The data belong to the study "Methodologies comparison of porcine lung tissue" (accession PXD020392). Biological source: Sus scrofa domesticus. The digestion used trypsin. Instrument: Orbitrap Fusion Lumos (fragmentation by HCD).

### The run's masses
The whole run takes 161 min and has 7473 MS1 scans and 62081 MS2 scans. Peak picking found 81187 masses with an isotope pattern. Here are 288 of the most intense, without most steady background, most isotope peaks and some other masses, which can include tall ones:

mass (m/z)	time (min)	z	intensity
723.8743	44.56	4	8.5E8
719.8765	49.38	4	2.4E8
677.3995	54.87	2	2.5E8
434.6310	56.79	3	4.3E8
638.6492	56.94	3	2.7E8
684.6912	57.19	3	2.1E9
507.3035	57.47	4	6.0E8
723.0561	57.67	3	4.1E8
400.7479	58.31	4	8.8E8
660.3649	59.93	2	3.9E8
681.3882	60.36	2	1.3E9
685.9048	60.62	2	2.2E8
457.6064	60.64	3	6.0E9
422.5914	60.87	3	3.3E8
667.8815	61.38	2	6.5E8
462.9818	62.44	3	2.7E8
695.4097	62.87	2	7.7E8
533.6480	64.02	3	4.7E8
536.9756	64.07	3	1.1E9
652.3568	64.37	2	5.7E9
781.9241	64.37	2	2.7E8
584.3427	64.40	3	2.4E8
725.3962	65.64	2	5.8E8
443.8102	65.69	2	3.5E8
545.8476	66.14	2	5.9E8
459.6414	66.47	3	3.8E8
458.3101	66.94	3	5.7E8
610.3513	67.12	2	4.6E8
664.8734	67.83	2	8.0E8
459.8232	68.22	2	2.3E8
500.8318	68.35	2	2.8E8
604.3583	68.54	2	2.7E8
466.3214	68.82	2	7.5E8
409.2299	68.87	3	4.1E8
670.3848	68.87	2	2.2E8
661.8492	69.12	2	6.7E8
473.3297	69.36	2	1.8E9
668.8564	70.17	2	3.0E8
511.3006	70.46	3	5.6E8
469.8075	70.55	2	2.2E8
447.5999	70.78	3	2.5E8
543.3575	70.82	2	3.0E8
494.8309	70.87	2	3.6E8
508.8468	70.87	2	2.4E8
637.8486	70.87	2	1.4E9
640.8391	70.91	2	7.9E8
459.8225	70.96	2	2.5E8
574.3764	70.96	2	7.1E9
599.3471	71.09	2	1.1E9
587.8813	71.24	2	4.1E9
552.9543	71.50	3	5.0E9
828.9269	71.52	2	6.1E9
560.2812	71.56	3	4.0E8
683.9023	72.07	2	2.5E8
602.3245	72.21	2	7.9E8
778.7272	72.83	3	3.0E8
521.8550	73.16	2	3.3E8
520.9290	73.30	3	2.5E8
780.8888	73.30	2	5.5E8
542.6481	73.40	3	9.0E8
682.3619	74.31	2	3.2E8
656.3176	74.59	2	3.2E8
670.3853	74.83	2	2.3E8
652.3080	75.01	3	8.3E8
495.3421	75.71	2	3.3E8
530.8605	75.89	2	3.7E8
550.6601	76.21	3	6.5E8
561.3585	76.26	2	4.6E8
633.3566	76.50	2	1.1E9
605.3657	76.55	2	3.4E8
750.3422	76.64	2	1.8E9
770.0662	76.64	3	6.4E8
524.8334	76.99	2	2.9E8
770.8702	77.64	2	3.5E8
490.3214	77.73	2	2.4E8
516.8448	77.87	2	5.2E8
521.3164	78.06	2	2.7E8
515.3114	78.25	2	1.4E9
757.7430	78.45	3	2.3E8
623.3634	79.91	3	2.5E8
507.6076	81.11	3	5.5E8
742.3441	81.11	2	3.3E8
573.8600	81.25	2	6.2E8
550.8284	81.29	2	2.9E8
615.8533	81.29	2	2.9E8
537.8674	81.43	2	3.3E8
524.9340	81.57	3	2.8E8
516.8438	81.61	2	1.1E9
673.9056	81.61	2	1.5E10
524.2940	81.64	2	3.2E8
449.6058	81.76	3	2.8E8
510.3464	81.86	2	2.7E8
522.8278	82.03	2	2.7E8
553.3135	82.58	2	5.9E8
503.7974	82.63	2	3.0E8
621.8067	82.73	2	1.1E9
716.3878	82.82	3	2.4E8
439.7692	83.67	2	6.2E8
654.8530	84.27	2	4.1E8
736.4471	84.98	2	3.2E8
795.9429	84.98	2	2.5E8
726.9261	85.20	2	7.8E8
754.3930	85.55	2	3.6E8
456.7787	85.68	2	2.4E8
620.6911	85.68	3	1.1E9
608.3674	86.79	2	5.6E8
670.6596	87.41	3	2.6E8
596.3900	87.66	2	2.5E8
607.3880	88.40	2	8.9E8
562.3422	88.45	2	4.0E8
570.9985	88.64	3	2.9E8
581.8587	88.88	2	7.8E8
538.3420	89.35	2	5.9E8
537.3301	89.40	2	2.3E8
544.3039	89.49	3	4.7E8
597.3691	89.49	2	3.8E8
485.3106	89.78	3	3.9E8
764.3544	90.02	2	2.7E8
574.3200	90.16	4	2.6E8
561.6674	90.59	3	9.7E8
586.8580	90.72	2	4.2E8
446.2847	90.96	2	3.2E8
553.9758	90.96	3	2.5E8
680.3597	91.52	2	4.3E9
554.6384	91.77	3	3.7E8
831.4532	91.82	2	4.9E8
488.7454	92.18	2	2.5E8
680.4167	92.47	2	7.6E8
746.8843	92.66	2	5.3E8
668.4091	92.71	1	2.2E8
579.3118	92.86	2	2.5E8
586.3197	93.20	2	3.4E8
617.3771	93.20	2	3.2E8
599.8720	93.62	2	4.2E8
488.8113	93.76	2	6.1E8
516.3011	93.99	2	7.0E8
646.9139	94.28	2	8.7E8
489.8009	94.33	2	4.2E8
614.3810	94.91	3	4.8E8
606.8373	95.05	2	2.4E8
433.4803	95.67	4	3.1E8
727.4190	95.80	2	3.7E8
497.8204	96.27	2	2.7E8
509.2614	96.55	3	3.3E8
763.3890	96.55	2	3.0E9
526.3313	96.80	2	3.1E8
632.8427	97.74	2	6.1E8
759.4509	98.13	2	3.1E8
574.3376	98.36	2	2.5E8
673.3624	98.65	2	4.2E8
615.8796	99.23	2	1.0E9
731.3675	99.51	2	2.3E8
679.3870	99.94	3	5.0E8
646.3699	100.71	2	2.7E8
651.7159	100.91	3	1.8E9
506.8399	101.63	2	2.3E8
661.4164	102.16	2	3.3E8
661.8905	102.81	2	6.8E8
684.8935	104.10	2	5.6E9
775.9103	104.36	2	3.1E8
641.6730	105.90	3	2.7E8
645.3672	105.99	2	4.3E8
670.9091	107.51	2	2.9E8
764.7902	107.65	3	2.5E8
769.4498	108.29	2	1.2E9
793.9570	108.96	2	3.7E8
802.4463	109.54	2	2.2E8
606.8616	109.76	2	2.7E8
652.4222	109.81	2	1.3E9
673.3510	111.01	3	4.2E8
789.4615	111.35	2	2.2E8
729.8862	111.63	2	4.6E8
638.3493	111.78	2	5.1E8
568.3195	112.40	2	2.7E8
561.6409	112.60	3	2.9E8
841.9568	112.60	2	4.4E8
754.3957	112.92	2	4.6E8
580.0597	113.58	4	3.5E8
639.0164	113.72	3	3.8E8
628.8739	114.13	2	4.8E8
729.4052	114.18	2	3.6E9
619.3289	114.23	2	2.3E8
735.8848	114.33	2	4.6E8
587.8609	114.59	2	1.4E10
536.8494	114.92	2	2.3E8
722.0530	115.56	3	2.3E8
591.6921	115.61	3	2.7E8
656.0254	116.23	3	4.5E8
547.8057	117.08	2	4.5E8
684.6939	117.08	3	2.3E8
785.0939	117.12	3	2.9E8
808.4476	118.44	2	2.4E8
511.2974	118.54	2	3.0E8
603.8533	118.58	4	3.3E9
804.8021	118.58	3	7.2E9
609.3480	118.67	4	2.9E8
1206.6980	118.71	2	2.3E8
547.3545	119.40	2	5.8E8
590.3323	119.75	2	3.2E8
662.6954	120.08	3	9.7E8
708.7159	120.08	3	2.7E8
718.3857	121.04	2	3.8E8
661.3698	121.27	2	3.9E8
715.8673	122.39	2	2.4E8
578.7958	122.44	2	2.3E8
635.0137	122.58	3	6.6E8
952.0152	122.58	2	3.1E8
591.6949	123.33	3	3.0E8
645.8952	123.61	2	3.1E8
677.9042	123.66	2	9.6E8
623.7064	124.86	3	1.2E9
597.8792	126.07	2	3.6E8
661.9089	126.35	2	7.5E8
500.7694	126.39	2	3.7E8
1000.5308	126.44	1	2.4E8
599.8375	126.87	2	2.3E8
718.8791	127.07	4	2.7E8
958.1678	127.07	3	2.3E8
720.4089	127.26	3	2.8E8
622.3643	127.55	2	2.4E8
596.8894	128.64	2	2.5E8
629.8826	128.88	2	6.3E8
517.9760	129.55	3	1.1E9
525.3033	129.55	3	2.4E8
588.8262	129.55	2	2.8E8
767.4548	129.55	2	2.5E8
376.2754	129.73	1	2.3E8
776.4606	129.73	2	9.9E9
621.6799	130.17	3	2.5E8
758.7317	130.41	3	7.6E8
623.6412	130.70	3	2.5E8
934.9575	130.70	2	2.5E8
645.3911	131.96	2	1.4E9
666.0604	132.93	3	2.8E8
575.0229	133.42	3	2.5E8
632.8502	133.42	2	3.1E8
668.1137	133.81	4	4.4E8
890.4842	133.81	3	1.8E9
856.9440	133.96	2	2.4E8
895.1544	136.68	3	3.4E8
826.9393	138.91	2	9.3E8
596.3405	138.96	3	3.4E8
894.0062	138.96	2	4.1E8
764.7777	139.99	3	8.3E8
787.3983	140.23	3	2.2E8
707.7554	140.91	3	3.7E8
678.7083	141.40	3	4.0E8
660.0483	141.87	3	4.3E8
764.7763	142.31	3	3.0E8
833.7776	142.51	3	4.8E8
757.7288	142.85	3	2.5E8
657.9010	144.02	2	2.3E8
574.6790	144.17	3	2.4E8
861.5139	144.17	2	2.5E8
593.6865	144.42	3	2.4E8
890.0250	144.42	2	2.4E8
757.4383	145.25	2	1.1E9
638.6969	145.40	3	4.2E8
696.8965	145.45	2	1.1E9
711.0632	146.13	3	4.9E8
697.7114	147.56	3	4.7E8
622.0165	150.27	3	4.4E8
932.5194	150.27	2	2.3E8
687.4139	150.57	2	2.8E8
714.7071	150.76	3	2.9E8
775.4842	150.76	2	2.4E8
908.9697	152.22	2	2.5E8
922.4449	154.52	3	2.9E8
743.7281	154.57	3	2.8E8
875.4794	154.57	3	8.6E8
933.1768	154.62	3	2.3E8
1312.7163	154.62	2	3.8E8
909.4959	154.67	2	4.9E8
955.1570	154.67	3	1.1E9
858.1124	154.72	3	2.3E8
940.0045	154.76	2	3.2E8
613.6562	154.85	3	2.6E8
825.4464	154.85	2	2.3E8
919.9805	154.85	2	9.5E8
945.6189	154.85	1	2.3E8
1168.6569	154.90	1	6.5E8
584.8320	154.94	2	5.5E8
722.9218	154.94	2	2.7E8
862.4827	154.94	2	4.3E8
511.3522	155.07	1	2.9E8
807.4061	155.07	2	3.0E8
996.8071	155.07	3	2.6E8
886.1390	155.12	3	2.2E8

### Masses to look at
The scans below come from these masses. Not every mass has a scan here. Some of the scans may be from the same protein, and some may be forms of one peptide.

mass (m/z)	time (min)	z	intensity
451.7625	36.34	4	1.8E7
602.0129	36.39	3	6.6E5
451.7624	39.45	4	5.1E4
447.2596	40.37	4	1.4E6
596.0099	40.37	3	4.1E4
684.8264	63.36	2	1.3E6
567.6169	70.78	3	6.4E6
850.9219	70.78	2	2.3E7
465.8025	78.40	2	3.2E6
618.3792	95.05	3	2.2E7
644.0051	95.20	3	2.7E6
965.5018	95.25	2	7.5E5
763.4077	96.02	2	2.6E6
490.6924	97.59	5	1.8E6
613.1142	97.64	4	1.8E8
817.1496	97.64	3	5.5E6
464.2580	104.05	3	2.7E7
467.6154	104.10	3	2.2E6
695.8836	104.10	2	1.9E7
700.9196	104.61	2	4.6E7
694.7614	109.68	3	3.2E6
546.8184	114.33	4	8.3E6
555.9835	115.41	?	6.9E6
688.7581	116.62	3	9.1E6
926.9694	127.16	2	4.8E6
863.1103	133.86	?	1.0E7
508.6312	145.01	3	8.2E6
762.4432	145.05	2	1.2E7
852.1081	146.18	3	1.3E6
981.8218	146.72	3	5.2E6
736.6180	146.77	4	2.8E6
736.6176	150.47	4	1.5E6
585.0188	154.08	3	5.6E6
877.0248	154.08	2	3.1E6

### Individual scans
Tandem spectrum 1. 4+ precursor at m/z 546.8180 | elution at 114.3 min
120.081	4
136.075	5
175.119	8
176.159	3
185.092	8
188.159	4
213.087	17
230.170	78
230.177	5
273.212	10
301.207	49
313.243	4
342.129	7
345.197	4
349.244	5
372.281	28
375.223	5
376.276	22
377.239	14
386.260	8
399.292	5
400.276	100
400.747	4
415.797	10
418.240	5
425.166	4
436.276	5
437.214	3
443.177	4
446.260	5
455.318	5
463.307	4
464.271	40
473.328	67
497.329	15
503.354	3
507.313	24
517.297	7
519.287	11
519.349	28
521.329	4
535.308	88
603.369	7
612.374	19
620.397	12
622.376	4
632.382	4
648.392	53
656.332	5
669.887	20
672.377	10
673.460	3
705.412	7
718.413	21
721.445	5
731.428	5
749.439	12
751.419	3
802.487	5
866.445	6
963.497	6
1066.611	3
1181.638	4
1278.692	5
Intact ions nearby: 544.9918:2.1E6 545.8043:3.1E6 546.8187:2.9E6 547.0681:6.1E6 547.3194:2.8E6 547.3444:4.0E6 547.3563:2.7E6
Interpreted peaks: {"Imm-F": 120.081, "Imm-Y": 136.075, "PD-CO internal": 185.092, "PD internal": 213.087, "whole tag": 230.170, "PDE internal": 342.129, "a1": 349.244, "y1": 376.276, "b1": 377.239, "y3 2+": 415.797, "a2": 436.276, "TPDE internal": 443.177, "b2-H2O": 446.260, "y2-H2O": 455.318, "b2": 464.271, "y2": 473.328, "y4 2+": 497.329, "a3": 507.313, "b3-H2O": 517.297, "YK[+229.1629] internal": 521.329, "b3": 535.308, "y6-H2O 2+": 603.369, "y6 2+": 612.374, "a4": 620.397, "TYK[+229.1629] internal": 622.376, "b4": 648.392, "y7 2+": 669.887, "y8 2+": 718.413, "a5": 721.445, "b5-H2O": 731.428, "b5": 749.439, "ETYK[+229.1629] internal": 751.419, "PDETYK[+229.1629] internal": 963.497}
ID: [+229.1629]-FSALTPDETYK[+229.1629]PK[+229.1629], probability 99%

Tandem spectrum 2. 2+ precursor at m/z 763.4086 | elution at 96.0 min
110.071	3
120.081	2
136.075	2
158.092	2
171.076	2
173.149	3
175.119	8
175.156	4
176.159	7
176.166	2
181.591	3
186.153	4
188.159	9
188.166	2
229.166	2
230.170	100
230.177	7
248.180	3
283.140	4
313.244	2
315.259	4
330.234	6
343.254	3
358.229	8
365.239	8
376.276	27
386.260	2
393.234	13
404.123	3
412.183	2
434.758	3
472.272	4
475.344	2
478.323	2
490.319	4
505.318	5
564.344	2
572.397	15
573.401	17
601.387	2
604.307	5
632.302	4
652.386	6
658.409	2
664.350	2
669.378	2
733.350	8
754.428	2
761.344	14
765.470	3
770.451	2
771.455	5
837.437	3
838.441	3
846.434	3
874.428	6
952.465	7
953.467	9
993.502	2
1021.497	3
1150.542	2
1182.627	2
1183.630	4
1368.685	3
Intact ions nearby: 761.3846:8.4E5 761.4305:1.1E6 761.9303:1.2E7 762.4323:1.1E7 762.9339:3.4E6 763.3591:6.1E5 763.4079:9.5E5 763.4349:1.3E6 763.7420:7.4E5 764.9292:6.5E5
Interpreted peaks: {"Imm-F": 120.081, "whole tag": 230.170, "a1": 330.234, "b1": 358.229, "y1": 376.276, "NC[+57.0215]E internal": 404.123, "b2": 472.272, "y2": 505.318, "a3": 604.307, "b3": 632.302, "y3": 652.386, "a4": 733.350, "b4": 761.344, "y4": 765.470, "a5": 846.434, "b5": 874.428, "a6": 993.502, "b6": 1021.497, "b7": 1150.542}
ID: [+229.1629]-QNC[+57.0215]ELFEK[+229.1629], probability 99%

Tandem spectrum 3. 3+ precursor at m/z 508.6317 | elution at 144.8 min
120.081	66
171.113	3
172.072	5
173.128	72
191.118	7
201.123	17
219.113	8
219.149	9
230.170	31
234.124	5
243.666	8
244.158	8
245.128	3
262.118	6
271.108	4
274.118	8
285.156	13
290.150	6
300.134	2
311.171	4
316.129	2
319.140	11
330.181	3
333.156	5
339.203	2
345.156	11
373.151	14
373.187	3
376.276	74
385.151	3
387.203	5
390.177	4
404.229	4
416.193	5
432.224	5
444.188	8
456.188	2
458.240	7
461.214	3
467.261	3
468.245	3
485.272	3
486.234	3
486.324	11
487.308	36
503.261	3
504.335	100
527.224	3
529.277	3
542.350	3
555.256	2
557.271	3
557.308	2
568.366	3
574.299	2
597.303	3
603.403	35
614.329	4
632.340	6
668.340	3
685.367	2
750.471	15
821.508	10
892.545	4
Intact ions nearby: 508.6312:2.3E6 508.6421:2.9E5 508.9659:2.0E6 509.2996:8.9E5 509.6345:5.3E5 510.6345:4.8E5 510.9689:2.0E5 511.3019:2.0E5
Interpreted peaks: {"Imm-F": 120.081, "LG internal": 171.113, "GN internal": 172.072, "a2": 173.128, "FA-CO internal": 191.118, "b2": 201.123, "FA internal": 219.113, "whole tag": 230.170, "NF-CO internal": 234.124, "y2-NH3 2+": 244.158, "NF internal": 262.118, "LGN internal": 285.156, "FAA internal": 290.150, "GNF internal": 319.140, "NFA internal": 333.156, "y1": 376.276, "GNFA internal": 390.177, "y9 3+": 404.229, "LGNF internal": 432.224, "b5-H2O": 467.261, "b5-NH3": 468.245, "b5": 485.272, "y2-H2O": 486.324, "y2-NH3": 487.308, "y2": 504.335, "y3": 603.403, "b6-H2O": 614.329, "b6": 632.340, "b7-H2O": 685.367, "y4": 750.471, "y5": 821.508, "y6": 892.545}
ID: TVLGNFAAFVQK[+229.1629], probability 99%

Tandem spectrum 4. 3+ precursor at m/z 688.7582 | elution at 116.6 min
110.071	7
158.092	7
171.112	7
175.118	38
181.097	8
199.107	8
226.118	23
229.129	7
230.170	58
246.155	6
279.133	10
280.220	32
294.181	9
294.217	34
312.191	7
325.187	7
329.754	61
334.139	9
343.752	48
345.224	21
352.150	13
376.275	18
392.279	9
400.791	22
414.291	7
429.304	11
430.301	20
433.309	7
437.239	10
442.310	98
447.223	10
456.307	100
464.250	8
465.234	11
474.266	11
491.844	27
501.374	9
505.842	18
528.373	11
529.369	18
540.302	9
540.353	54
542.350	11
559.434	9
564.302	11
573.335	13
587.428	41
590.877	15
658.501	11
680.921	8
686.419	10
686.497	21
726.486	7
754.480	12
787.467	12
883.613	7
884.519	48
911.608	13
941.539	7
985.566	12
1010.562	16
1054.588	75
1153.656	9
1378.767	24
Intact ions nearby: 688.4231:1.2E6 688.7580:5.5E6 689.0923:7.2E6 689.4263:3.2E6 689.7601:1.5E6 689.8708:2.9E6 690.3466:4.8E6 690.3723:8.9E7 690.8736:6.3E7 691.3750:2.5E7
Interpreted peaks: {"y1-NH3": 158.092, "VA internal": 171.112, "y1": 175.118, "TP-H2O internal": 181.097, "TP internal": 199.107, "PQ internal": 226.118, "y2-NH3": 229.129, "whole tag": 230.170, "y2": 246.155, "PTL-H2O internal": 294.181, "b1 2+": 294.217, "PTL internal": 312.191, "VPQ internal": 325.187, "b2 2+": 343.752, "y3": 345.224, "b3 2+": 392.279, "b4 2+": 456.307, "y4": 474.266, "b5 2+": 505.842, "PTLVE internal": 540.302, "b6 2+": 540.353, "a1": 559.434, "y5": 573.335, "b1": 587.428, "b7 2+": 590.877, "a2": 658.501, "b9-H2O 2+": 680.921, "y6": 686.419, "b2": 686.497, "y7": 787.467, "a4": 883.613, "y8": 884.519, "b4": 911.608, "y9": 985.566, "y10": 1054.588, "y11": 1153.656, "y13": 1378.767}
ID: [+229.1629]-K[+229.1629]VPQVS[-18.0106]TPTLVEVAR, probability 90%

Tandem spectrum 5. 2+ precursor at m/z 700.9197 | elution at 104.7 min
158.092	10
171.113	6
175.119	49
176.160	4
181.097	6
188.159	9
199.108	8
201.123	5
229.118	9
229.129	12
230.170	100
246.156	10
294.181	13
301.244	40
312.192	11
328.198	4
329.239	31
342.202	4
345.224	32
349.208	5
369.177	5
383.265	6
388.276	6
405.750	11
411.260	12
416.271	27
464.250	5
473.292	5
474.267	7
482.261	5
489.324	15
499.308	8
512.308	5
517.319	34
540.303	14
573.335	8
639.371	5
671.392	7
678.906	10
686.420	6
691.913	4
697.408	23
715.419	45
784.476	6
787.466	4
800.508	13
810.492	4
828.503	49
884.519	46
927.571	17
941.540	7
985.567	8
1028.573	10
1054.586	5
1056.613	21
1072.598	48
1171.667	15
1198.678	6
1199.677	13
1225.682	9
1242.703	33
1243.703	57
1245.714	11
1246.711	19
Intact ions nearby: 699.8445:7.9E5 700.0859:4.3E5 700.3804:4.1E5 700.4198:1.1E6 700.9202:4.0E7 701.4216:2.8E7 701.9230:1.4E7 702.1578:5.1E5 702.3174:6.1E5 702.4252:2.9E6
Against scan 4, the neutral mass is about 663.43 Da lighter. Shared peaks include scan 4's y2, y3, y4, y5, y6, y7, y8 and y9.
Interpreted peaks: {"y1-NH3": 158.092, "VA internal": 171.113, "y1": 175.119, "TP-H2O internal": 181.097, "TP internal": 199.108, "VE-CO internal": 201.123, "VE internal": 229.118, "y2-NH3": 229.129, "whole tag": 230.170, "y2": 246.156, "PTL-H2O internal": 294.181, "a1": 301.244, "PTL internal": 312.192, "y3-NH3": 328.198, "b1": 329.239, "LVE internal": 342.202, "y3": 345.224, "a2": 388.276, "PTLV internal": 411.260, "b2": 416.271, "y4": 474.267, "a3": 489.324, "b3-H2O": 499.308, "b3": 517.319, "PTLVE internal": 540.303, "y5": 573.335, "PTLVEV internal": 639.371, "y6": 686.420, "precursor-H2O 2+": 691.913, "b5-H2O": 697.408, "b5": 715.419, "y7": 787.466, "a6": 800.508, "b6-H2O": 810.492, "b6": 828.503, "y8": 884.519, "b7": 927.571, "y9": 985.567, "y10-H2O": 1054.586, "b8": 1056.613, "y10": 1072.598}
ID: [+229.1629]-VSTPTLVEVAR, probability 99%

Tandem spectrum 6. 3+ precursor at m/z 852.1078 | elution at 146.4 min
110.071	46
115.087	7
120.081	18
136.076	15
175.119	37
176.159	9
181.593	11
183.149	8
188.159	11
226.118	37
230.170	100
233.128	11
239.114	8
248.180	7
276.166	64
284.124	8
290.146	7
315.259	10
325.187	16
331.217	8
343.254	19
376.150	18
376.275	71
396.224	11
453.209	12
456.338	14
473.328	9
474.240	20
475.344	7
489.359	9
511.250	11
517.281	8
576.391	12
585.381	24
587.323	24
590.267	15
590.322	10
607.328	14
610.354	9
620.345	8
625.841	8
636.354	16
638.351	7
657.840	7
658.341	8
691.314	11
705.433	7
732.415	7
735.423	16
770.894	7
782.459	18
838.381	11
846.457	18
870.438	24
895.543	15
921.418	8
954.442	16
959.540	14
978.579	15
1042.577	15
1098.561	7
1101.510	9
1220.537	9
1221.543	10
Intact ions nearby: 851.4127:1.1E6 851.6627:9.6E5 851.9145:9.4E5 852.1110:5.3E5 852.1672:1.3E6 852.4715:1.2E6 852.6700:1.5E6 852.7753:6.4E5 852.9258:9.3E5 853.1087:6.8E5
Interpreted peaks: {"Imm-H": 110.071, "Imm-F": 120.081, "whole tag": 230.170, "PAD internal": 284.124, "LNP internal": 325.187, "y1": 376.275, "b2": 474.240, "PADLN internal": 511.250, "b3": 587.323, "y3": 620.345, "b6": 870.438}
ID: [+229.1629]-DELPADLNPLEHDFVEDK[+229.1629], probability 90%

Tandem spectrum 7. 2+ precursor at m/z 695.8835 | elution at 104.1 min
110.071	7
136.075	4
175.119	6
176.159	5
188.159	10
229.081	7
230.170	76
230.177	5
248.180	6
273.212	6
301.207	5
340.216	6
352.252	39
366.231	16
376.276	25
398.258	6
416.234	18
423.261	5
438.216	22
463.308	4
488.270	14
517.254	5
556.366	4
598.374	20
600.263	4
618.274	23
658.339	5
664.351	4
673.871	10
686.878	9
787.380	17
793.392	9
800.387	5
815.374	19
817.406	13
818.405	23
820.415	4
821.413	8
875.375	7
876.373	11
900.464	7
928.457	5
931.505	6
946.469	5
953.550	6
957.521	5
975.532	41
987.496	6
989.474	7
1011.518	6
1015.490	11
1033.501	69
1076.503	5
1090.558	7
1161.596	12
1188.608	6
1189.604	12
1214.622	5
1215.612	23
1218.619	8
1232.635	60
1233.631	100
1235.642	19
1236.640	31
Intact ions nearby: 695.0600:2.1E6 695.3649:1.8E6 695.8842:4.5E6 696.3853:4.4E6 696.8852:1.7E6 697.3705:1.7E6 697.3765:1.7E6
Interpreted peaks: {"whole tag": 230.170, "a1": 273.212, "b1": 301.207, "y1": 376.276, "b2": 416.234, "y2": 463.308, "y6 2+": 488.270, "b4": 664.351, "precursor-H2O 2+": 686.878, "a5": 787.380, "b5": 815.374, "a6": 900.464, "b6": 928.457, "y6-H2O": 957.521, "y6": 975.532, "a7": 987.496, "b7": 1015.490, "y7": 1090.558}
ID: [+229.1629]-ADFTEISK[+229.1629] with a sodium ion in place of a proton (+21.982 Da) (unlocalised), probability 90%

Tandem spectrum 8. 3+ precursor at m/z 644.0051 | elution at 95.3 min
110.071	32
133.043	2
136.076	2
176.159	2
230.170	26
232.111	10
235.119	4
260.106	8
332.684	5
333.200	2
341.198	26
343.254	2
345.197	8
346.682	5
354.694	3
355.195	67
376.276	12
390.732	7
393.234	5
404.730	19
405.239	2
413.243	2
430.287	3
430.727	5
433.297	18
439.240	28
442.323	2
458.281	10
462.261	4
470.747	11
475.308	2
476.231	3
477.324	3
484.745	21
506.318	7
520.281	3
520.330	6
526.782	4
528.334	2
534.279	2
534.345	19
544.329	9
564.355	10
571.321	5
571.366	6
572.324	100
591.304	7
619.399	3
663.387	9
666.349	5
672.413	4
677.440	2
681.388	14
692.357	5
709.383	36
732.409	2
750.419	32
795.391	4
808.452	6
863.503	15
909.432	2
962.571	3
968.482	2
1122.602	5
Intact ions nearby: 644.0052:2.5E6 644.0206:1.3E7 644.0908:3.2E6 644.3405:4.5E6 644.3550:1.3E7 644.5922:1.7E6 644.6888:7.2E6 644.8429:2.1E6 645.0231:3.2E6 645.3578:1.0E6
Interpreted peaks: {"Imm-C(cam)": 133.043, "Imm-Y": 136.076, "whole tag": 230.170, "y1": 376.276, "b1": 393.234, "y2": 477.324, "b2": 506.318, "y3": 564.355, "b3": 666.349, "y4": 677.440, "b4": 795.391, "b5": 909.432}
ID: [+229.1629]-YIC[+57.0215]ENQDTISTK[+229.1629], probability 90%
Probable second peptide in the scan: [+229.1629]-DLNHVC[+57.0215]VISETGK[+229.1629] (3+, m/z 644.02): y2 433.297, b2 458.281, y3 534.345, b3 572.324, y4 663.387, b4 709.383, y5 750.419, b5 808.452, y6 863.503, y7 962.571, b6 968.482, y8 1122.602

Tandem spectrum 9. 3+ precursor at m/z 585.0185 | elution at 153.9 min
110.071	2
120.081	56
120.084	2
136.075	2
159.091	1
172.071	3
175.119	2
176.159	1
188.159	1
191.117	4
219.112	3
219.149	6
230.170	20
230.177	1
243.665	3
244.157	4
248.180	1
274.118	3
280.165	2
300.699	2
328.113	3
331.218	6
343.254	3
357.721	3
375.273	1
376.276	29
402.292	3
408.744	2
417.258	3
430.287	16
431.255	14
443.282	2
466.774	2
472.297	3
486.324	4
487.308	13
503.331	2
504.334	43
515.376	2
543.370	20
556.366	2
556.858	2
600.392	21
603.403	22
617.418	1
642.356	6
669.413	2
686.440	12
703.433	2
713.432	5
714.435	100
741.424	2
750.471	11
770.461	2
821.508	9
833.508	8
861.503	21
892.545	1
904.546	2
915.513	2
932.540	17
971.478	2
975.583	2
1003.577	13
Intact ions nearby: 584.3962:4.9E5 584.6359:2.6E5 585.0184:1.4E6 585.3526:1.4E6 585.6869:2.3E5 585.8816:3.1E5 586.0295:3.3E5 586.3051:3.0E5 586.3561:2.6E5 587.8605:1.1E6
Compared with scan 3, the neutral mass is about 229.16 Da heavier. Shared peaks include scan 3's y1, y2, y3, y4, y5 and y6. Moved by the same mass: that scan's b2 to 430.287, b5 to 714.435, b6 to 861.503.
Interpreted peaks: {"Imm-F": 120.081, "GN internal": 172.071, "FA-CO internal": 191.117, "FA internal": 219.112, "whole tag": 230.170, "y2-NH3 2+": 244.157, "b1": 331.218, "y1": 376.276, "a2": 402.292, "b2": 430.287, "y2-H2O": 486.324, "y2-NH3": 487.308, "y2": 504.334, "a3": 515.376, "b3": 543.370, "b4": 600.392, "y3": 603.403, "a5": 686.440, "b5": 714.435, "y4": 750.471, "y5": 821.508, "a6": 833.508, "b6": 861.503, "y6": 892.545, "a7": 904.546, "b7-NH3": 915.513, "b7": 932.540, "a8": 975.583, "b8": 1003.577}
ID: [+229.1629]-TVLGNFAAFVQK[+229.1629], probability 99%

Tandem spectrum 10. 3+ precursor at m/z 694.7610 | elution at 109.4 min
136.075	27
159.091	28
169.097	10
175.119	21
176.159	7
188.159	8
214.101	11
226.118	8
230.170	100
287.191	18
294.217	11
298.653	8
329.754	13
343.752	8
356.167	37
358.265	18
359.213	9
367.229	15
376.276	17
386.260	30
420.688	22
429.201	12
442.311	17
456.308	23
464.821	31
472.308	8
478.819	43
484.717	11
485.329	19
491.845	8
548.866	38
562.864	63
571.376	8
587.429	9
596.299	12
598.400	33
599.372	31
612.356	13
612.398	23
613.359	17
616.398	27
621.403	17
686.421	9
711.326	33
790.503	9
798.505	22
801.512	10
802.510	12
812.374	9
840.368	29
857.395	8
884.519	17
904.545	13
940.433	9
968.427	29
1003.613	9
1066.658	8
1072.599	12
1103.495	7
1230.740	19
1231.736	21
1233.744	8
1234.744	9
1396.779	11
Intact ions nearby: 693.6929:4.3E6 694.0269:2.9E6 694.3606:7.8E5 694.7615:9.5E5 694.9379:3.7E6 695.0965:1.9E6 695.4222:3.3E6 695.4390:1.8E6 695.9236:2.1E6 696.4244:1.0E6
Relative to scan 4, the neutral mass is about 18.01 Da heavier. Shared peaks include scan 4's b1, b1 2+, b2 2+, b4 2+, y1, y6 and y8. Shifted by that mass: scan 4's y10 to 1072.599, y13 to 1396.779.
Interpreted peaks: {"y1": 175.119, "whole tag": 230.170, "b1 2+": 294.217, "b2 2+": 343.752, "b4 2+": 456.308, "b1": 587.429, "y6": 686.421, "y8": 884.519, "y10": 1072.599, "y13": 1396.779}
ID: [+229.1629]-K[+229.1629]VPQVSTPTLVEVAR, probability 90%

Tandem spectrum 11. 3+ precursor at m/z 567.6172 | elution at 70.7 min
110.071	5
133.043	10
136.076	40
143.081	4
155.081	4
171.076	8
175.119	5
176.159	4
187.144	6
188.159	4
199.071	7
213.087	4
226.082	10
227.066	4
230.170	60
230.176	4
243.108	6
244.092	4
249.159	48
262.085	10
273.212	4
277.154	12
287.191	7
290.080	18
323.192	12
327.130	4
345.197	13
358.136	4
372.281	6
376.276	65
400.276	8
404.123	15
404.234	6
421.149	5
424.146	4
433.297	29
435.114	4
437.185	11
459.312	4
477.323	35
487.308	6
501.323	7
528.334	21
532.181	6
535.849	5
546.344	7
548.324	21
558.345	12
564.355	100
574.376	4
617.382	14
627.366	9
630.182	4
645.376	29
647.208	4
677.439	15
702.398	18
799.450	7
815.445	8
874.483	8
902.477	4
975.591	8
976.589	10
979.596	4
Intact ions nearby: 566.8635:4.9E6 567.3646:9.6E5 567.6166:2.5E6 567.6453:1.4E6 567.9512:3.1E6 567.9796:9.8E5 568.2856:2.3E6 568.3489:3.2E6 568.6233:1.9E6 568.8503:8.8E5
Relative to scan 8, this peptide measures about 229.16 Da lighter. Shared peaks include scan 8's y1, y2, y3 and y4. Shifted by that mass: scan 8's b2 to 277.154, b3 to 437.185.
Interpreted peaks: {"Imm-C(cam)": 133.043, "Imm-Y": 136.076, "whole tag": 230.170, "a2": 249.159, "b2": 277.154, "NQD internal": 358.136, "y1": 376.276, "C[+57.0215]EN internal": 404.123, "b3": 437.185, "y2-H2O": 459.312, "y2": 477.323, "C[+57.0215]ENQ internal": 532.181, "y3-H2O": 546.344, "y3": 564.355, "y4": 677.439}
ID: YIC[+57.0215]ENQDTISTK[+229.1629], probability 99%

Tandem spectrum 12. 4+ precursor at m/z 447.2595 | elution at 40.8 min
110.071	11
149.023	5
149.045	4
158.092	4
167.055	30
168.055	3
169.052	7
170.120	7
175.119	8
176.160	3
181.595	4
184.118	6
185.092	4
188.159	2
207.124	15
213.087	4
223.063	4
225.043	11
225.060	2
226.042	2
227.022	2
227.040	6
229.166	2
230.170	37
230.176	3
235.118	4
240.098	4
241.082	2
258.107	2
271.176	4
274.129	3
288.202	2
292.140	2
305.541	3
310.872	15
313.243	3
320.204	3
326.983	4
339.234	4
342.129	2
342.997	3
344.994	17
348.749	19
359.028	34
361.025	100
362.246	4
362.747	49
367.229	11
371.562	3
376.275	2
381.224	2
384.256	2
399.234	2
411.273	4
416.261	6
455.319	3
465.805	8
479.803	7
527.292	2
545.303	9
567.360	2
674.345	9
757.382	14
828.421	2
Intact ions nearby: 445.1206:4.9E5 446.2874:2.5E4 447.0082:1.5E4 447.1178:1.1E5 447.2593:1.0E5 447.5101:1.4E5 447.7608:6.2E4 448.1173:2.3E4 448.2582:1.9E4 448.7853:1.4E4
Interpreted peaks: {"Imm-H": 110.071, "y1-NH3": 158.092, "y1": 175.119, "b1 2+": 184.118, "whole tag": 230.170, "y2-NH3": 271.176, "HAT[-18.0106]-H2O internal": 274.129, "y2": 288.202, "HAT[-18.0106] internal": 292.140, "b4 3+": 320.204, "a1": 339.234, "T[-18.0106]EE internal": 342.129, "b2 2+": 362.747, "b1": 367.229, "b6 3+": 371.562, "y3-NH3": 399.234, "b3 2+": 411.273, "y3": 416.261, "b4 2+": 479.803, "y4-H2O": 527.292, "y4": 545.303, "y5": 674.345, "y6": 757.382, "y7": 828.421}
ID: [+229.1629]-HK[+229.1629]PHAT[-18.0106]EEQLR, probability 90%

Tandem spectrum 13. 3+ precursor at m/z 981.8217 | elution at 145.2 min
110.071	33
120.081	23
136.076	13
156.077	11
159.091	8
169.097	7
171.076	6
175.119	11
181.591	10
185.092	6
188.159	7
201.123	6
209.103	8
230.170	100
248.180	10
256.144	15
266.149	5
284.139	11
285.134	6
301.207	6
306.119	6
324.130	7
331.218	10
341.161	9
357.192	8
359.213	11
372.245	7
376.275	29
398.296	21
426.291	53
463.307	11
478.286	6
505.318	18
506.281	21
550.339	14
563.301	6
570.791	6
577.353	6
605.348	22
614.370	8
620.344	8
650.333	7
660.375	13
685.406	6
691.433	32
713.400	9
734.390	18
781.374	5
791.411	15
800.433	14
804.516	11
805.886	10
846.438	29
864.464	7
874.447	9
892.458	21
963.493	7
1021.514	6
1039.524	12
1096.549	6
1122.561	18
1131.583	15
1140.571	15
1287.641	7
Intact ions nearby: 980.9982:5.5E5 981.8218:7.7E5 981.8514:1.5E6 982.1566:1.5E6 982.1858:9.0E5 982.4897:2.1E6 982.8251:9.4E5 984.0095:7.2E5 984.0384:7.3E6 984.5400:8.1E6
Interpreted peaks: {"Imm-H": 110.071, "Imm-F": 120.081, "whole tag": 230.170, "HAD internal": 324.130, "a1": 331.218, "b1": 359.213, "y1": 376.275, "a2": 478.286, "y2": 505.318, "b2": 506.281, "a3": 577.353, "b3": 605.348, "y3": 620.344, "b4": 734.390, "b5": 791.411, "b12 2+": 805.886, "y5": 846.438, "a6": 864.464, "b6-H2O": 874.447, "b6": 892.458, "b7-H2O": 1021.514, "b7": 1039.524, "b8-H2O": 1122.561, "b8": 1140.571, "b9": 1287.641}
ID: [+229.1629]-EFVEGTFTFHADLC[+57.0215]TLPEDEK[+229.1629], probability 99%

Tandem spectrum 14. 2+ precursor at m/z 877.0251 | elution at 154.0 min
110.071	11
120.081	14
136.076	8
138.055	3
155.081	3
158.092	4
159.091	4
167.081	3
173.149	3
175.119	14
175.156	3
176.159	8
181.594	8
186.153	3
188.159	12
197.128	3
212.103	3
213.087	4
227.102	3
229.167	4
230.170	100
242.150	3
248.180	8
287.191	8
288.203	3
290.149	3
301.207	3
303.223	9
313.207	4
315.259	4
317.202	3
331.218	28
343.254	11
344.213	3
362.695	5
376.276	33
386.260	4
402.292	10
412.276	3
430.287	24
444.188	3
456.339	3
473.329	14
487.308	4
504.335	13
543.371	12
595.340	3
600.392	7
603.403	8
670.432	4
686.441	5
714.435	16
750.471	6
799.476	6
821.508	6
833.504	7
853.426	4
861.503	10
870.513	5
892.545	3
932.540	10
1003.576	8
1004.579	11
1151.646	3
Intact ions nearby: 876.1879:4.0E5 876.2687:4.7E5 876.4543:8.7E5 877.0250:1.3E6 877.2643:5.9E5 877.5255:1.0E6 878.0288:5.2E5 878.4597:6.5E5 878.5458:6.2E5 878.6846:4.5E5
The same neutral mass as scan 9, in a different charge state and at about the same time. Recurring here: that scan's b7, b8, y1, y2, y3, y4, y5 and y6.
Interpreted peaks: {"Imm-F": 120.081, "whole tag": 230.170, "FAA internal": 290.149, "a1": 303.223, "b1": 331.218, "y1": 376.276, "a2": 402.292, "b2-H2O": 412.276, "b2": 430.287, "y2-NH3": 487.308, "y2": 504.335, "b3": 543.371, "b4": 600.392, "y3": 603.403, "a5": 686.441, "b5": 714.435, "y4": 750.471, "y5": 821.508, "a6": 833.504, "b6": 861.503, "y6": 892.545, "b7": 932.540, "b8": 1003.576}
ID: [+229.1629]-TVLGNFAAFVQK[+229.1629], probability 99%

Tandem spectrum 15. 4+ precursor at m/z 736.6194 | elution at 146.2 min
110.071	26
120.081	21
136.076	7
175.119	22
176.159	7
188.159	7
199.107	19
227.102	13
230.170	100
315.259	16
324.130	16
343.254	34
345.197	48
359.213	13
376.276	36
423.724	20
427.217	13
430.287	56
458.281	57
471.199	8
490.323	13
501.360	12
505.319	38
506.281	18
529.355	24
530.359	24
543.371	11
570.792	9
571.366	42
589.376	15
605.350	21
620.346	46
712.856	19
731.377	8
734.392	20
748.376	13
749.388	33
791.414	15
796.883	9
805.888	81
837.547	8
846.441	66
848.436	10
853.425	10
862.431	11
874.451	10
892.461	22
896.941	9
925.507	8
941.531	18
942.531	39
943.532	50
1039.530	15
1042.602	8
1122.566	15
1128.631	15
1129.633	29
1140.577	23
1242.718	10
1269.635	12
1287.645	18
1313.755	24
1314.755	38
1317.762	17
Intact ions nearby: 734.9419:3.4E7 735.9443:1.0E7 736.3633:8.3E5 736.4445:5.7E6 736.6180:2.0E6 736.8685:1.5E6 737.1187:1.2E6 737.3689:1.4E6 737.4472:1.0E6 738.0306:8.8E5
The same neutral mass as scan 13, in a different charge state. Shared peaks include that scan's b7, b8, b9, b12 2+, y1, y2, y3 and y5.
Interpreted peaks: {"Imm-H": 110.071, "Imm-F": 120.081, "PE-CO internal": 199.107, "PE internal": 227.102, "whole tag": 230.170, "HAD internal": 324.130, "b1": 359.213, "y1": 376.276, "y5 2+": 423.724, "FHAD internal": 471.199, "y2": 505.319, "b2": 506.281, "b3": 605.350, "y3": 620.346, "b10 2+": 712.856, "y4-H2O": 731.377, "b4": 734.392, "b11 2+": 748.376, "y4": 749.388, "b5": 791.414, "b12-H2O 2+": 796.883, "b12 2+": 805.888, "y5": 846.441, "b13-H2O 2+": 853.425, "b13 2+": 862.431, "b6-H2O": 874.451, "b6": 892.461, "b7": 1039.530, "b8-H2O": 1122.566, "b8": 1140.577, "b9-H2O": 1269.635, "b9": 1287.645}
ID: [+229.1629]-EFVEGTFTFHADLC[+57.0215]TLPEDEK[+229.1629], probability 99%

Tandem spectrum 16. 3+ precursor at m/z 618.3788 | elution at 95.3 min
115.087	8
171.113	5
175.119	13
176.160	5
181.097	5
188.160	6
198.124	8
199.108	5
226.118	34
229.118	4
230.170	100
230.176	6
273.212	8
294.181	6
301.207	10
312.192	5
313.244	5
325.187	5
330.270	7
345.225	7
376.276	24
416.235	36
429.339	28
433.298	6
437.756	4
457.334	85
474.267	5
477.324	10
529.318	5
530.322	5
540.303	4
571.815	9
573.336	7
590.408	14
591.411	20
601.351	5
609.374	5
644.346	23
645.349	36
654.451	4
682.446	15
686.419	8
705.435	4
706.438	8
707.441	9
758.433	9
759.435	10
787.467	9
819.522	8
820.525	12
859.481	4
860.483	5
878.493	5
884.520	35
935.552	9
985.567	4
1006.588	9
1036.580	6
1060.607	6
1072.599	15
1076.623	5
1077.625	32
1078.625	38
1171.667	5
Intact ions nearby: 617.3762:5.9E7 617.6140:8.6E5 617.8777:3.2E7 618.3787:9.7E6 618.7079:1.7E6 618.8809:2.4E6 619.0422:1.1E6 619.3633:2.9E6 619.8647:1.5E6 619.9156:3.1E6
Compared with scan 10, this peptide measures about 229.15 Da lighter. The peaks in common include that scan's y1, y6, y8 and y10.
Interpreted peaks: {"y1": 175.119, "whole tag": 230.170, "PTL-H2O internal": 294.181, "PTL internal": 312.192, "VPQ internal": 325.187, "a1": 330.270, "y3": 345.225, "a2": 429.339, "b2": 457.334, "y4": 474.267, "PTLVE internal": 540.303, "y5": 573.336, "a4": 654.451, "b4": 682.446, "y6": 686.419, "y7": 787.467, "y8": 884.520, "y9": 985.567, "y10": 1072.599, "y11": 1171.667}
ID: K[+229.1629]VPQVSTPTLVEVAR, probability 90%

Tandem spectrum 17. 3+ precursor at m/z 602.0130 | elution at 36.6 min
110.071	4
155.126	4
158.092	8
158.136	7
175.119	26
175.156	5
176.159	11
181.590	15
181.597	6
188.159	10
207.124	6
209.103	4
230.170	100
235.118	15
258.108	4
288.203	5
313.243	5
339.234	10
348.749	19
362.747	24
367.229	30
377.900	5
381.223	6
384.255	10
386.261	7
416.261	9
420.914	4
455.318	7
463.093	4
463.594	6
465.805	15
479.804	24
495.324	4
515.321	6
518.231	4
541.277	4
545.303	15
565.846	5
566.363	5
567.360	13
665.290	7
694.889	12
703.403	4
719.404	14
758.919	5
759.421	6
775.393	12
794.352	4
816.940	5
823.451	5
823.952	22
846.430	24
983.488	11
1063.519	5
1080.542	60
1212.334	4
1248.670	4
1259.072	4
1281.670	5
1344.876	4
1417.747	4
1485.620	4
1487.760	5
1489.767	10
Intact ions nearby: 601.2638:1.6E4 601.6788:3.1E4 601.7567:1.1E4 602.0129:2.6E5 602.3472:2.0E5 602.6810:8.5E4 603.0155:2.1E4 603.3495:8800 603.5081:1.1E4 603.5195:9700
Against scan 12, the neutral mass is about 18.01 Da heavier. Shared peaks include that scan's b1, b2 2+, b4 2+, y1, y2, y3 and y4. Moved by the same mass: scan 12's y6 to 775.393, y7 to 846.430.
Interpreted peaks: {"Imm-H": 110.071, "y1-NH3": 158.092, "y1": 175.119, "PH-CO internal": 207.124, "HA internal": 209.103, "whole tag": 230.170, "PH internal": 235.118, "EQ internal": 258.108, "y2": 288.203, "a1": 339.234, "b2 2+": 362.747, "b1": 367.229, "y3": 416.261, "K[+229.1629]P internal": 455.318, "b4 2+": 479.804, "b5 2+": 515.321, "y4": 545.303, "b6 2+": 565.846, "PHATEE internal": 665.290, "b8 2+": 694.889, "y10 2+": 719.404, "b9 2+": 758.919, "b9 2+ iso1": 759.421, "y6": 775.393, "y7": 846.430, "y8": 983.488, "y9-NH3": 1063.519, "y9": 1080.542}
ID: [+229.1629]-HK[+229.1629]PHATEEQLR, probability 99%

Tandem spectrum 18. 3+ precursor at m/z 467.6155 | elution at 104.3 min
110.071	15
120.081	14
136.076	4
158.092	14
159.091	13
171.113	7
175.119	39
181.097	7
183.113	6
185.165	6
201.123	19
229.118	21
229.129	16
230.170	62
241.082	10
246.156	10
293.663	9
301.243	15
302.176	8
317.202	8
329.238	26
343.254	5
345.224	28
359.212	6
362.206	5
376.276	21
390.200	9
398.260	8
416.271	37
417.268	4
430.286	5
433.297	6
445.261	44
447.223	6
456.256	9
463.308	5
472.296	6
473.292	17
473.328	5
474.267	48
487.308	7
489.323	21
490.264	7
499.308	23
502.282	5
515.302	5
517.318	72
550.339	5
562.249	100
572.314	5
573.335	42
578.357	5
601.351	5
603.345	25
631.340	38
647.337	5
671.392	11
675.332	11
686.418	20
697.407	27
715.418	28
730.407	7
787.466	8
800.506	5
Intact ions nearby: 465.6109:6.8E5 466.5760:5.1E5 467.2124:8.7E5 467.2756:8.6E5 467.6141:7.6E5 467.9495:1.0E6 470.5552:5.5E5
Same neutral mass as scan 5, at another charge and at about the same time. Recurring here: that scan's b5, y1, y2, y3, y4, y5, y6 and y7.
Interpreted peaks: {"y1-NH3": 158.092, "VA internal": 171.113, "y1": 175.119, "VE-CO internal": 201.123, "VE internal": 229.118, "y2-NH3": 229.129, "whole tag": 230.170, "y2": 246.156, "a1": 301.243, "b1": 329.238, "y3": 345.224, "b2-H2O": 398.260, "b2": 416.271, "y4-H2O": 456.256, "y4": 474.267, "a3": 489.323, "b3-H2O": 499.308, "b3": 517.318, "y5": 573.335, "y6": 686.418, "b5-H2O": 697.407, "b5": 715.418, "y7": 787.466}
ID: [+229.1629]-VSTPTLVEVAR, probability 99%

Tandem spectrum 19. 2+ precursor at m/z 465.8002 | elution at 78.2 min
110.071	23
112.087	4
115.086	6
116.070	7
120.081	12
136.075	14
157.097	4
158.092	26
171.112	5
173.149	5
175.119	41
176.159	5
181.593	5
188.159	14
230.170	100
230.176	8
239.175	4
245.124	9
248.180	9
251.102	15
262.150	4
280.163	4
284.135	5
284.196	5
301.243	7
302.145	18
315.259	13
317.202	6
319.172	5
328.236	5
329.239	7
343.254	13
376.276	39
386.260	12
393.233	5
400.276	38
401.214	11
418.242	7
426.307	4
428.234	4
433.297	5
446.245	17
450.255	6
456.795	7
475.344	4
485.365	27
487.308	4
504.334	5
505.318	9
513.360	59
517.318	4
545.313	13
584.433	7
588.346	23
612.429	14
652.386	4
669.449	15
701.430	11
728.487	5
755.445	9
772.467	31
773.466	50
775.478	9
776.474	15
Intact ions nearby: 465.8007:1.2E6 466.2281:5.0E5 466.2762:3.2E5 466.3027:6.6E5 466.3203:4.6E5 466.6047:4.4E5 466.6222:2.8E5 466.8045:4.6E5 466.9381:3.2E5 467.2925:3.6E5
Interpreted peaks: {"Imm-R-NH3": 112.087, "y1-NH3": 158.092, "y1": 175.119, "whole tag": 230.170, "y2-NH3": 245.124, "y2": 262.150, "y3-NH3": 302.145, "a1": 315.259, "y3": 319.172, "b1": 343.254, "b2": 400.276, "y4-NH3": 401.214, "y4": 418.242, "precursor-H2O 2+": 456.795, "a3": 485.365, "b3": 513.360, "a4": 584.433, "y6": 588.346, "b4": 612.429, "b5": 669.449}
ID: [+229.1629]-LGLVGSR, probability 90%; else [+229.1629]-LGIVGSR, probability 10%

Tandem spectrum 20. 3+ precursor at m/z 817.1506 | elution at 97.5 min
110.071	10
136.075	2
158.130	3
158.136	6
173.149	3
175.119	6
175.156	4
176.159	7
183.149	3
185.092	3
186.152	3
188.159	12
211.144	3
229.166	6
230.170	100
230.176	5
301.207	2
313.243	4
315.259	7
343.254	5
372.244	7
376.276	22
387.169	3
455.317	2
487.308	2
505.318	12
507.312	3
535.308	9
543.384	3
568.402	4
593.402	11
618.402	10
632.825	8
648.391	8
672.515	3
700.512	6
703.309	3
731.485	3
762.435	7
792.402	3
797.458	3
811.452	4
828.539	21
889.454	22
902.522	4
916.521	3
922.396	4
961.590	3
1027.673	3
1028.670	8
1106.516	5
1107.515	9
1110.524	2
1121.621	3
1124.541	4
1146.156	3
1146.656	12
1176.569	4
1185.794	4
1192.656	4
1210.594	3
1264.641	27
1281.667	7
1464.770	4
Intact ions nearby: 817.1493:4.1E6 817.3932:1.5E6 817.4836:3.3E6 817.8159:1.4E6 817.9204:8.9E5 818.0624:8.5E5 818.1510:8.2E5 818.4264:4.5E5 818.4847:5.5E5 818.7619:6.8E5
Interpreted peaks: {"whole tag": 230.170, "a1": 315.259, "b1": 343.254, "y1": 376.276, "y2-H2O": 487.308, "y2": 505.318, "K[+229.1629]PL internal": 568.402, "y6 2+": 593.402, "y3": 618.402, "b6 2+": 632.825, "a2": 672.515, "b2": 700.512, "y4": 731.485, "b7 2+": 811.452, "y5": 828.539, "b9 2+": 916.521, "y6": 1185.794, "b6": 1264.641}
ID: [+229.1629]-LK[+229.1629]EC[+57.0215]C[+57.0215]DK[+229.1629]PLLEK[+229.1629], probability 99%
Probable second peptide in the scan: [+229.1629]-AAYLNM[+15.9949]SEDPSHPSMALNTR (3+, m/z 817.39): y1 175.119, b2 372.244, b3 535.308, b4 648.391, b5 762.435, y7 792.402, y8 889.454, y11 1210.594

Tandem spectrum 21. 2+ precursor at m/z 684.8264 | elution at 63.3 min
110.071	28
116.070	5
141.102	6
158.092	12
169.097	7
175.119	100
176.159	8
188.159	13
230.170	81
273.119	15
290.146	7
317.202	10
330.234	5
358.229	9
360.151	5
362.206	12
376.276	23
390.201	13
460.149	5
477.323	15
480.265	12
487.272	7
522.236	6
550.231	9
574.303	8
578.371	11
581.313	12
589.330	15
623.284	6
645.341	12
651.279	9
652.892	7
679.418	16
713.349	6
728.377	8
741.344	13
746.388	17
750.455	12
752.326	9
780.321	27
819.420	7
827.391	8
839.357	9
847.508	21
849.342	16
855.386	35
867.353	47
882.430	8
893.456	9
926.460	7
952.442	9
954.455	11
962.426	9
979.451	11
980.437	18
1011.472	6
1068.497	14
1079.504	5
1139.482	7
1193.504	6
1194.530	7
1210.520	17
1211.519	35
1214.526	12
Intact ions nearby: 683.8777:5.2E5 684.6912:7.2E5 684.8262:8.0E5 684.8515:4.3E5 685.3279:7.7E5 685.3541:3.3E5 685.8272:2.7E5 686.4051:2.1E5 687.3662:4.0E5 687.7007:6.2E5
Interpreted peaks: {"y1-NH3": 158.092, "y1": 175.119, "whole tag": 230.170, "y2-NH3": 273.119, "y2": 290.146, "a1": 362.206, "b1": 390.201, "a2": 522.236, "b2": 550.231, "y5": 589.330, "a3": 623.284, "b3": 651.279, "a4": 752.326, "b4": 780.321, "y7": 819.420, "a5": 839.357, "b5-H2O": 849.342, "b5": 867.353, "a6": 952.442, "b6-H2O": 962.426, "y8": 979.451, "b6": 980.437, "b7": 1079.504, "b8": 1194.530}
ID: [+229.1629]-C[+57.0215]C[+57.0215]TESLVN[+0.9840]R, probability 99%

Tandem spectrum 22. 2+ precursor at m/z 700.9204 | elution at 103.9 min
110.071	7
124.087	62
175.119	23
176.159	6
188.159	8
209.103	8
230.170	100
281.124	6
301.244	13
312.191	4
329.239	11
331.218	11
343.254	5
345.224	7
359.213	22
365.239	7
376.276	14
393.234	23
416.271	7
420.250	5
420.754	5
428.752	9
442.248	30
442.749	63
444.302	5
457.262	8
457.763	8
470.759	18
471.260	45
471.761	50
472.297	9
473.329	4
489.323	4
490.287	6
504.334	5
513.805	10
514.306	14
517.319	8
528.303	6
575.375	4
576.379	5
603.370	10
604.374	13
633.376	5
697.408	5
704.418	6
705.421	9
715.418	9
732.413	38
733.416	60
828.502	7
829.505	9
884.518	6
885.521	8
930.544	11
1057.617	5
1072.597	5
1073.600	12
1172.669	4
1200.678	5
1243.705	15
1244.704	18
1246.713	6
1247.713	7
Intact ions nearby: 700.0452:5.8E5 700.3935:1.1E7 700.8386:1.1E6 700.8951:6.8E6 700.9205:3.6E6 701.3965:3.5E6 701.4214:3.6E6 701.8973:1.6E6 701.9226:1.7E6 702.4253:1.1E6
The same precursor as scan 5. Recurring here: that scan's b2, b3, b5, b6, y1, y3, y8 and y10.
Interpreted peaks: {"y1": 175.119, "whole tag": 230.170, "a1": 301.244, "b1": 329.239, "y3": 345.224, "b2": 416.271, "a3": 489.323, "b3": 517.319, "b5-H2O": 697.408, "b5": 715.418, "b6": 828.502, "y8": 884.518, "y10": 1072.597}
ID: [+229.1629]-VSTPTLVEVAR, probability 80%

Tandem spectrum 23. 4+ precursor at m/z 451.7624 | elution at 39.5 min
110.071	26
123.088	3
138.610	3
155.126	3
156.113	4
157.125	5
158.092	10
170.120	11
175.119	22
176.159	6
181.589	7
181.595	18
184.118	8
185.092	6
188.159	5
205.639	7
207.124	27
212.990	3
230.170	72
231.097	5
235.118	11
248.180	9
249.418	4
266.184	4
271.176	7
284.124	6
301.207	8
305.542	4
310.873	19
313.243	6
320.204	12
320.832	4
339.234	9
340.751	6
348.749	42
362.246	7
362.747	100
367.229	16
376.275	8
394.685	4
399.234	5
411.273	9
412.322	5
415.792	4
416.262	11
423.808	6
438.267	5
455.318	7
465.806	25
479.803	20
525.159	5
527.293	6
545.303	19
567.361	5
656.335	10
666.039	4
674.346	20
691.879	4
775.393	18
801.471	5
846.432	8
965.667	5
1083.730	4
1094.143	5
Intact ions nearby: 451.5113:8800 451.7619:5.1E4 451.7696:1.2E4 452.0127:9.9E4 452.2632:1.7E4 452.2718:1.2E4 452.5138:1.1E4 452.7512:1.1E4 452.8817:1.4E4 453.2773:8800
Same neutral mass as scan 17, in a different charge state, but 3 min later. The peaks in common include that scan's b1, b2 2+, b4 2+, y1, y3, y4, y6 and y7.
Interpreted peaks: {"Imm-H": 110.071, "y1-NH3": 158.092, "y1": 175.119, "b1 2+": 184.118, "PH-CO internal": 207.124, "whole tag": 230.170, "TE internal": 231.097, "PH internal": 235.118, "y2-NH3": 271.176, "b4 3+": 320.204, "a1": 339.234, "b2 2+": 362.747, "b1": 367.229, "y3-NH3": 399.234, "b3 2+": 411.273, "y3": 416.262, "K[+229.1629]P internal": 455.318, "b4 2+": 479.803, "y4-H2O": 527.293, "y4": 545.303, "y5-H2O": 656.335, "y5": 674.346, "y6": 775.393, "y7": 846.432}
ID: [+229.1629]-HK[+229.1629]PHATEEQLR, probability 99%

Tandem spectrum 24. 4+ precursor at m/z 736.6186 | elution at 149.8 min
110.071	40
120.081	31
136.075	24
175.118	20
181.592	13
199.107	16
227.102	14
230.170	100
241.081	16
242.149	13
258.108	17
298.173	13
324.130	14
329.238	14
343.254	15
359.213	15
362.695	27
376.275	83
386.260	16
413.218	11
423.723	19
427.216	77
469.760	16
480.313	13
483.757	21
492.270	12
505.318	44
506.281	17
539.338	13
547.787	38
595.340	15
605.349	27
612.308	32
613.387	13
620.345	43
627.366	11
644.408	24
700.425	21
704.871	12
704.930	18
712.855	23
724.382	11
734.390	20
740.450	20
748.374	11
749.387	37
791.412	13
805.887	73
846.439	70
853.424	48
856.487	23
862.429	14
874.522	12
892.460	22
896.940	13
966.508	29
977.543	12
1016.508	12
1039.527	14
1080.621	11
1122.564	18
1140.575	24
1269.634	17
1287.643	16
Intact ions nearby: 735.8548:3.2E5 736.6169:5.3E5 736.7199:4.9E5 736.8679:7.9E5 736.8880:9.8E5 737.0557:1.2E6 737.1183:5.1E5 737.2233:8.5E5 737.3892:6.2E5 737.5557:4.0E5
Same neutral mass as scan 13, in a different charge state, but 5 min later. Shared peaks include scan 13's b7, b8, b9, b12 2+, y1, y2, y3 and y5.
Interpreted peaks: {"Imm-H": 110.071, "Imm-F": 120.081, "PE-CO internal": 199.107, "PE internal": 227.102, "whole tag": 230.170, "HAD internal": 324.130, "b1": 359.213, "y1": 376.275, "y5 2+": 423.723, "y2": 505.318, "b2": 506.281, "b3": 605.349, "y3": 620.345, "b10 2+": 712.855, "b4": 734.390, "b11 2+": 748.374, "y4": 749.387, "b5": 791.412, "b12 2+": 805.887, "y5": 846.439, "b13-H2O 2+": 853.424, "b13 2+": 862.429, "b6": 892.460, "b7": 1039.527, "b8-H2O": 1122.564, "b8": 1140.575, "b9-H2O": 1269.634, "b9": 1287.643}
ID: [+229.1629]-EFVEGTFTFHADLC[+57.0215]TLPEDEK[+229.1629], probability 99%

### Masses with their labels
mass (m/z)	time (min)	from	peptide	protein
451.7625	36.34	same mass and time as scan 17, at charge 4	[+229.1629]-HK[+229.1629]PHATEEQLR	ALB
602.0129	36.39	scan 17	[+229.1629]-HK[+229.1629]PHATEEQLR	ALB
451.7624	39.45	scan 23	[+229.1629]-HK[+229.1629]PHATEEQLR	ALB
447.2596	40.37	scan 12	[+229.1629]-HK[+229.1629]PHAT[-18.0106]EEQLR	ALB
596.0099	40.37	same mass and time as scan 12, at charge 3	[+229.1629]-HK[+229.1629]PHAT[-18.0106]EEQLR	ALB
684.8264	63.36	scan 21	[+229.1629]-C[+57.0215]C[+57.0215]TESLVN[+0.9840]R	ALB
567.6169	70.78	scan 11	YIC[+57.0215]ENQDTISTK[+229.1629]	ALB
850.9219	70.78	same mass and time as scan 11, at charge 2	YIC[+57.0215]ENQDTISTK[+229.1629]	ALB
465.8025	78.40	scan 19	[+229.1629]-LGLVGSR	ALB
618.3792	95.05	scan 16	K[+229.1629]VPQVSTPTLVEVAR	ALB
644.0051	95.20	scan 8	[+229.1629]-YIC[+57.0215]ENQDTISTK[+229.1629]	ALB
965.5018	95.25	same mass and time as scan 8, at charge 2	[+229.1629]-YIC[+57.0215]ENQDTISTK[+229.1629]	ALB
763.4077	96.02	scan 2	[+229.1629]-QNC[+57.0215]ELFEK[+229.1629]	ALB
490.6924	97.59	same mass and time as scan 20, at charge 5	[+229.1629]-LK[+229.1629]EC[+57.0215]C[+57.0215]DK[+229.1629]PLLEK[+229.1629]	ALB
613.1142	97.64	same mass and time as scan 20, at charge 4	[+229.1629]-LK[+229.1629]EC[+57.0215]C[+57.0215]DK[+229.1629]PLLEK[+229.1629]	ALB
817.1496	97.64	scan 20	[+229.1629]-LK[+229.1629]EC[+57.0215]C[+57.0215]DK[+229.1629]PLLEK[+229.1629]	ALB
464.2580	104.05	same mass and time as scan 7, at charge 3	[+229.1629]-ADFTEISK[+229.1629], carrying a sodium ion in place of a proton (+21.982 Da) at an undetermined site	ALB
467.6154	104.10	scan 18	[+229.1629]-VSTPTLVEVAR	ALB
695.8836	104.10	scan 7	[+229.1629]-ADFTEISK[+229.1629] with a sodium ion in place of a proton (+21.982 Da); the site is not settled	ALB
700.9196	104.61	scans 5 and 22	[+229.1629]-VSTPTLVEVAR	ALB
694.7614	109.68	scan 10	[+229.1629]-K[+229.1629]VPQVSTPTLVEVAR	ALB
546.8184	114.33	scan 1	[+229.1629]-FSALTPDETYK[+229.1629]PK[+229.1629]	ALB
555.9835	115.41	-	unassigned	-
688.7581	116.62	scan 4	[+229.1629]-K[+229.1629]VPQVS[-18.0106]TPTLVEVAR	ALB
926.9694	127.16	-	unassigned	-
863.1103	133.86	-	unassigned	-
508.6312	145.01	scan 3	TVLGNFAAFVQK[+229.1629]	ALB
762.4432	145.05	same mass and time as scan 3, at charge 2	TVLGNFAAFVQK[+229.1629]	ALB
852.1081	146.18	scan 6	[+229.1629]-DELPADLNPLEHDFVEDK[+229.1629]	ALB
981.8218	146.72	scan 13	[+229.1629]-EFVEGTFTFHADLC[+57.0215]TLPEDEK[+229.1629]	ALB
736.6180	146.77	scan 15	[+229.1629]-EFVEGTFTFHADLC[+57.0215]TLPEDEK[+229.1629]	ALB
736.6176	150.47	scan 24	[+229.1629]-EFVEGTFTFHADLC[+57.0215]TLPEDEK[+229.1629]	ALB
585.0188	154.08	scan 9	[+229.1629]-TVLGNFAAFVQK[+229.1629]	ALB
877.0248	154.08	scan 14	[+229.1629]-TVLGNFAAFVQK[+229.1629]	ALB

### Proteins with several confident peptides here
- Scans 1, 2, 3, 4, 5, 6, 7, 8, 9, 10, 11, 12, 13, 14, 15, 16, 17, 18, 19, 20, 21, 23 and 24: 13 peptides of Albumin (ALB, P08835). These scans cover residues 249-256, 286-309, 319-336, 413-420, 437-451, 453-459, 499-507, 511-544 and 558-580 of its 607 residues. Scan 22 may belong here too.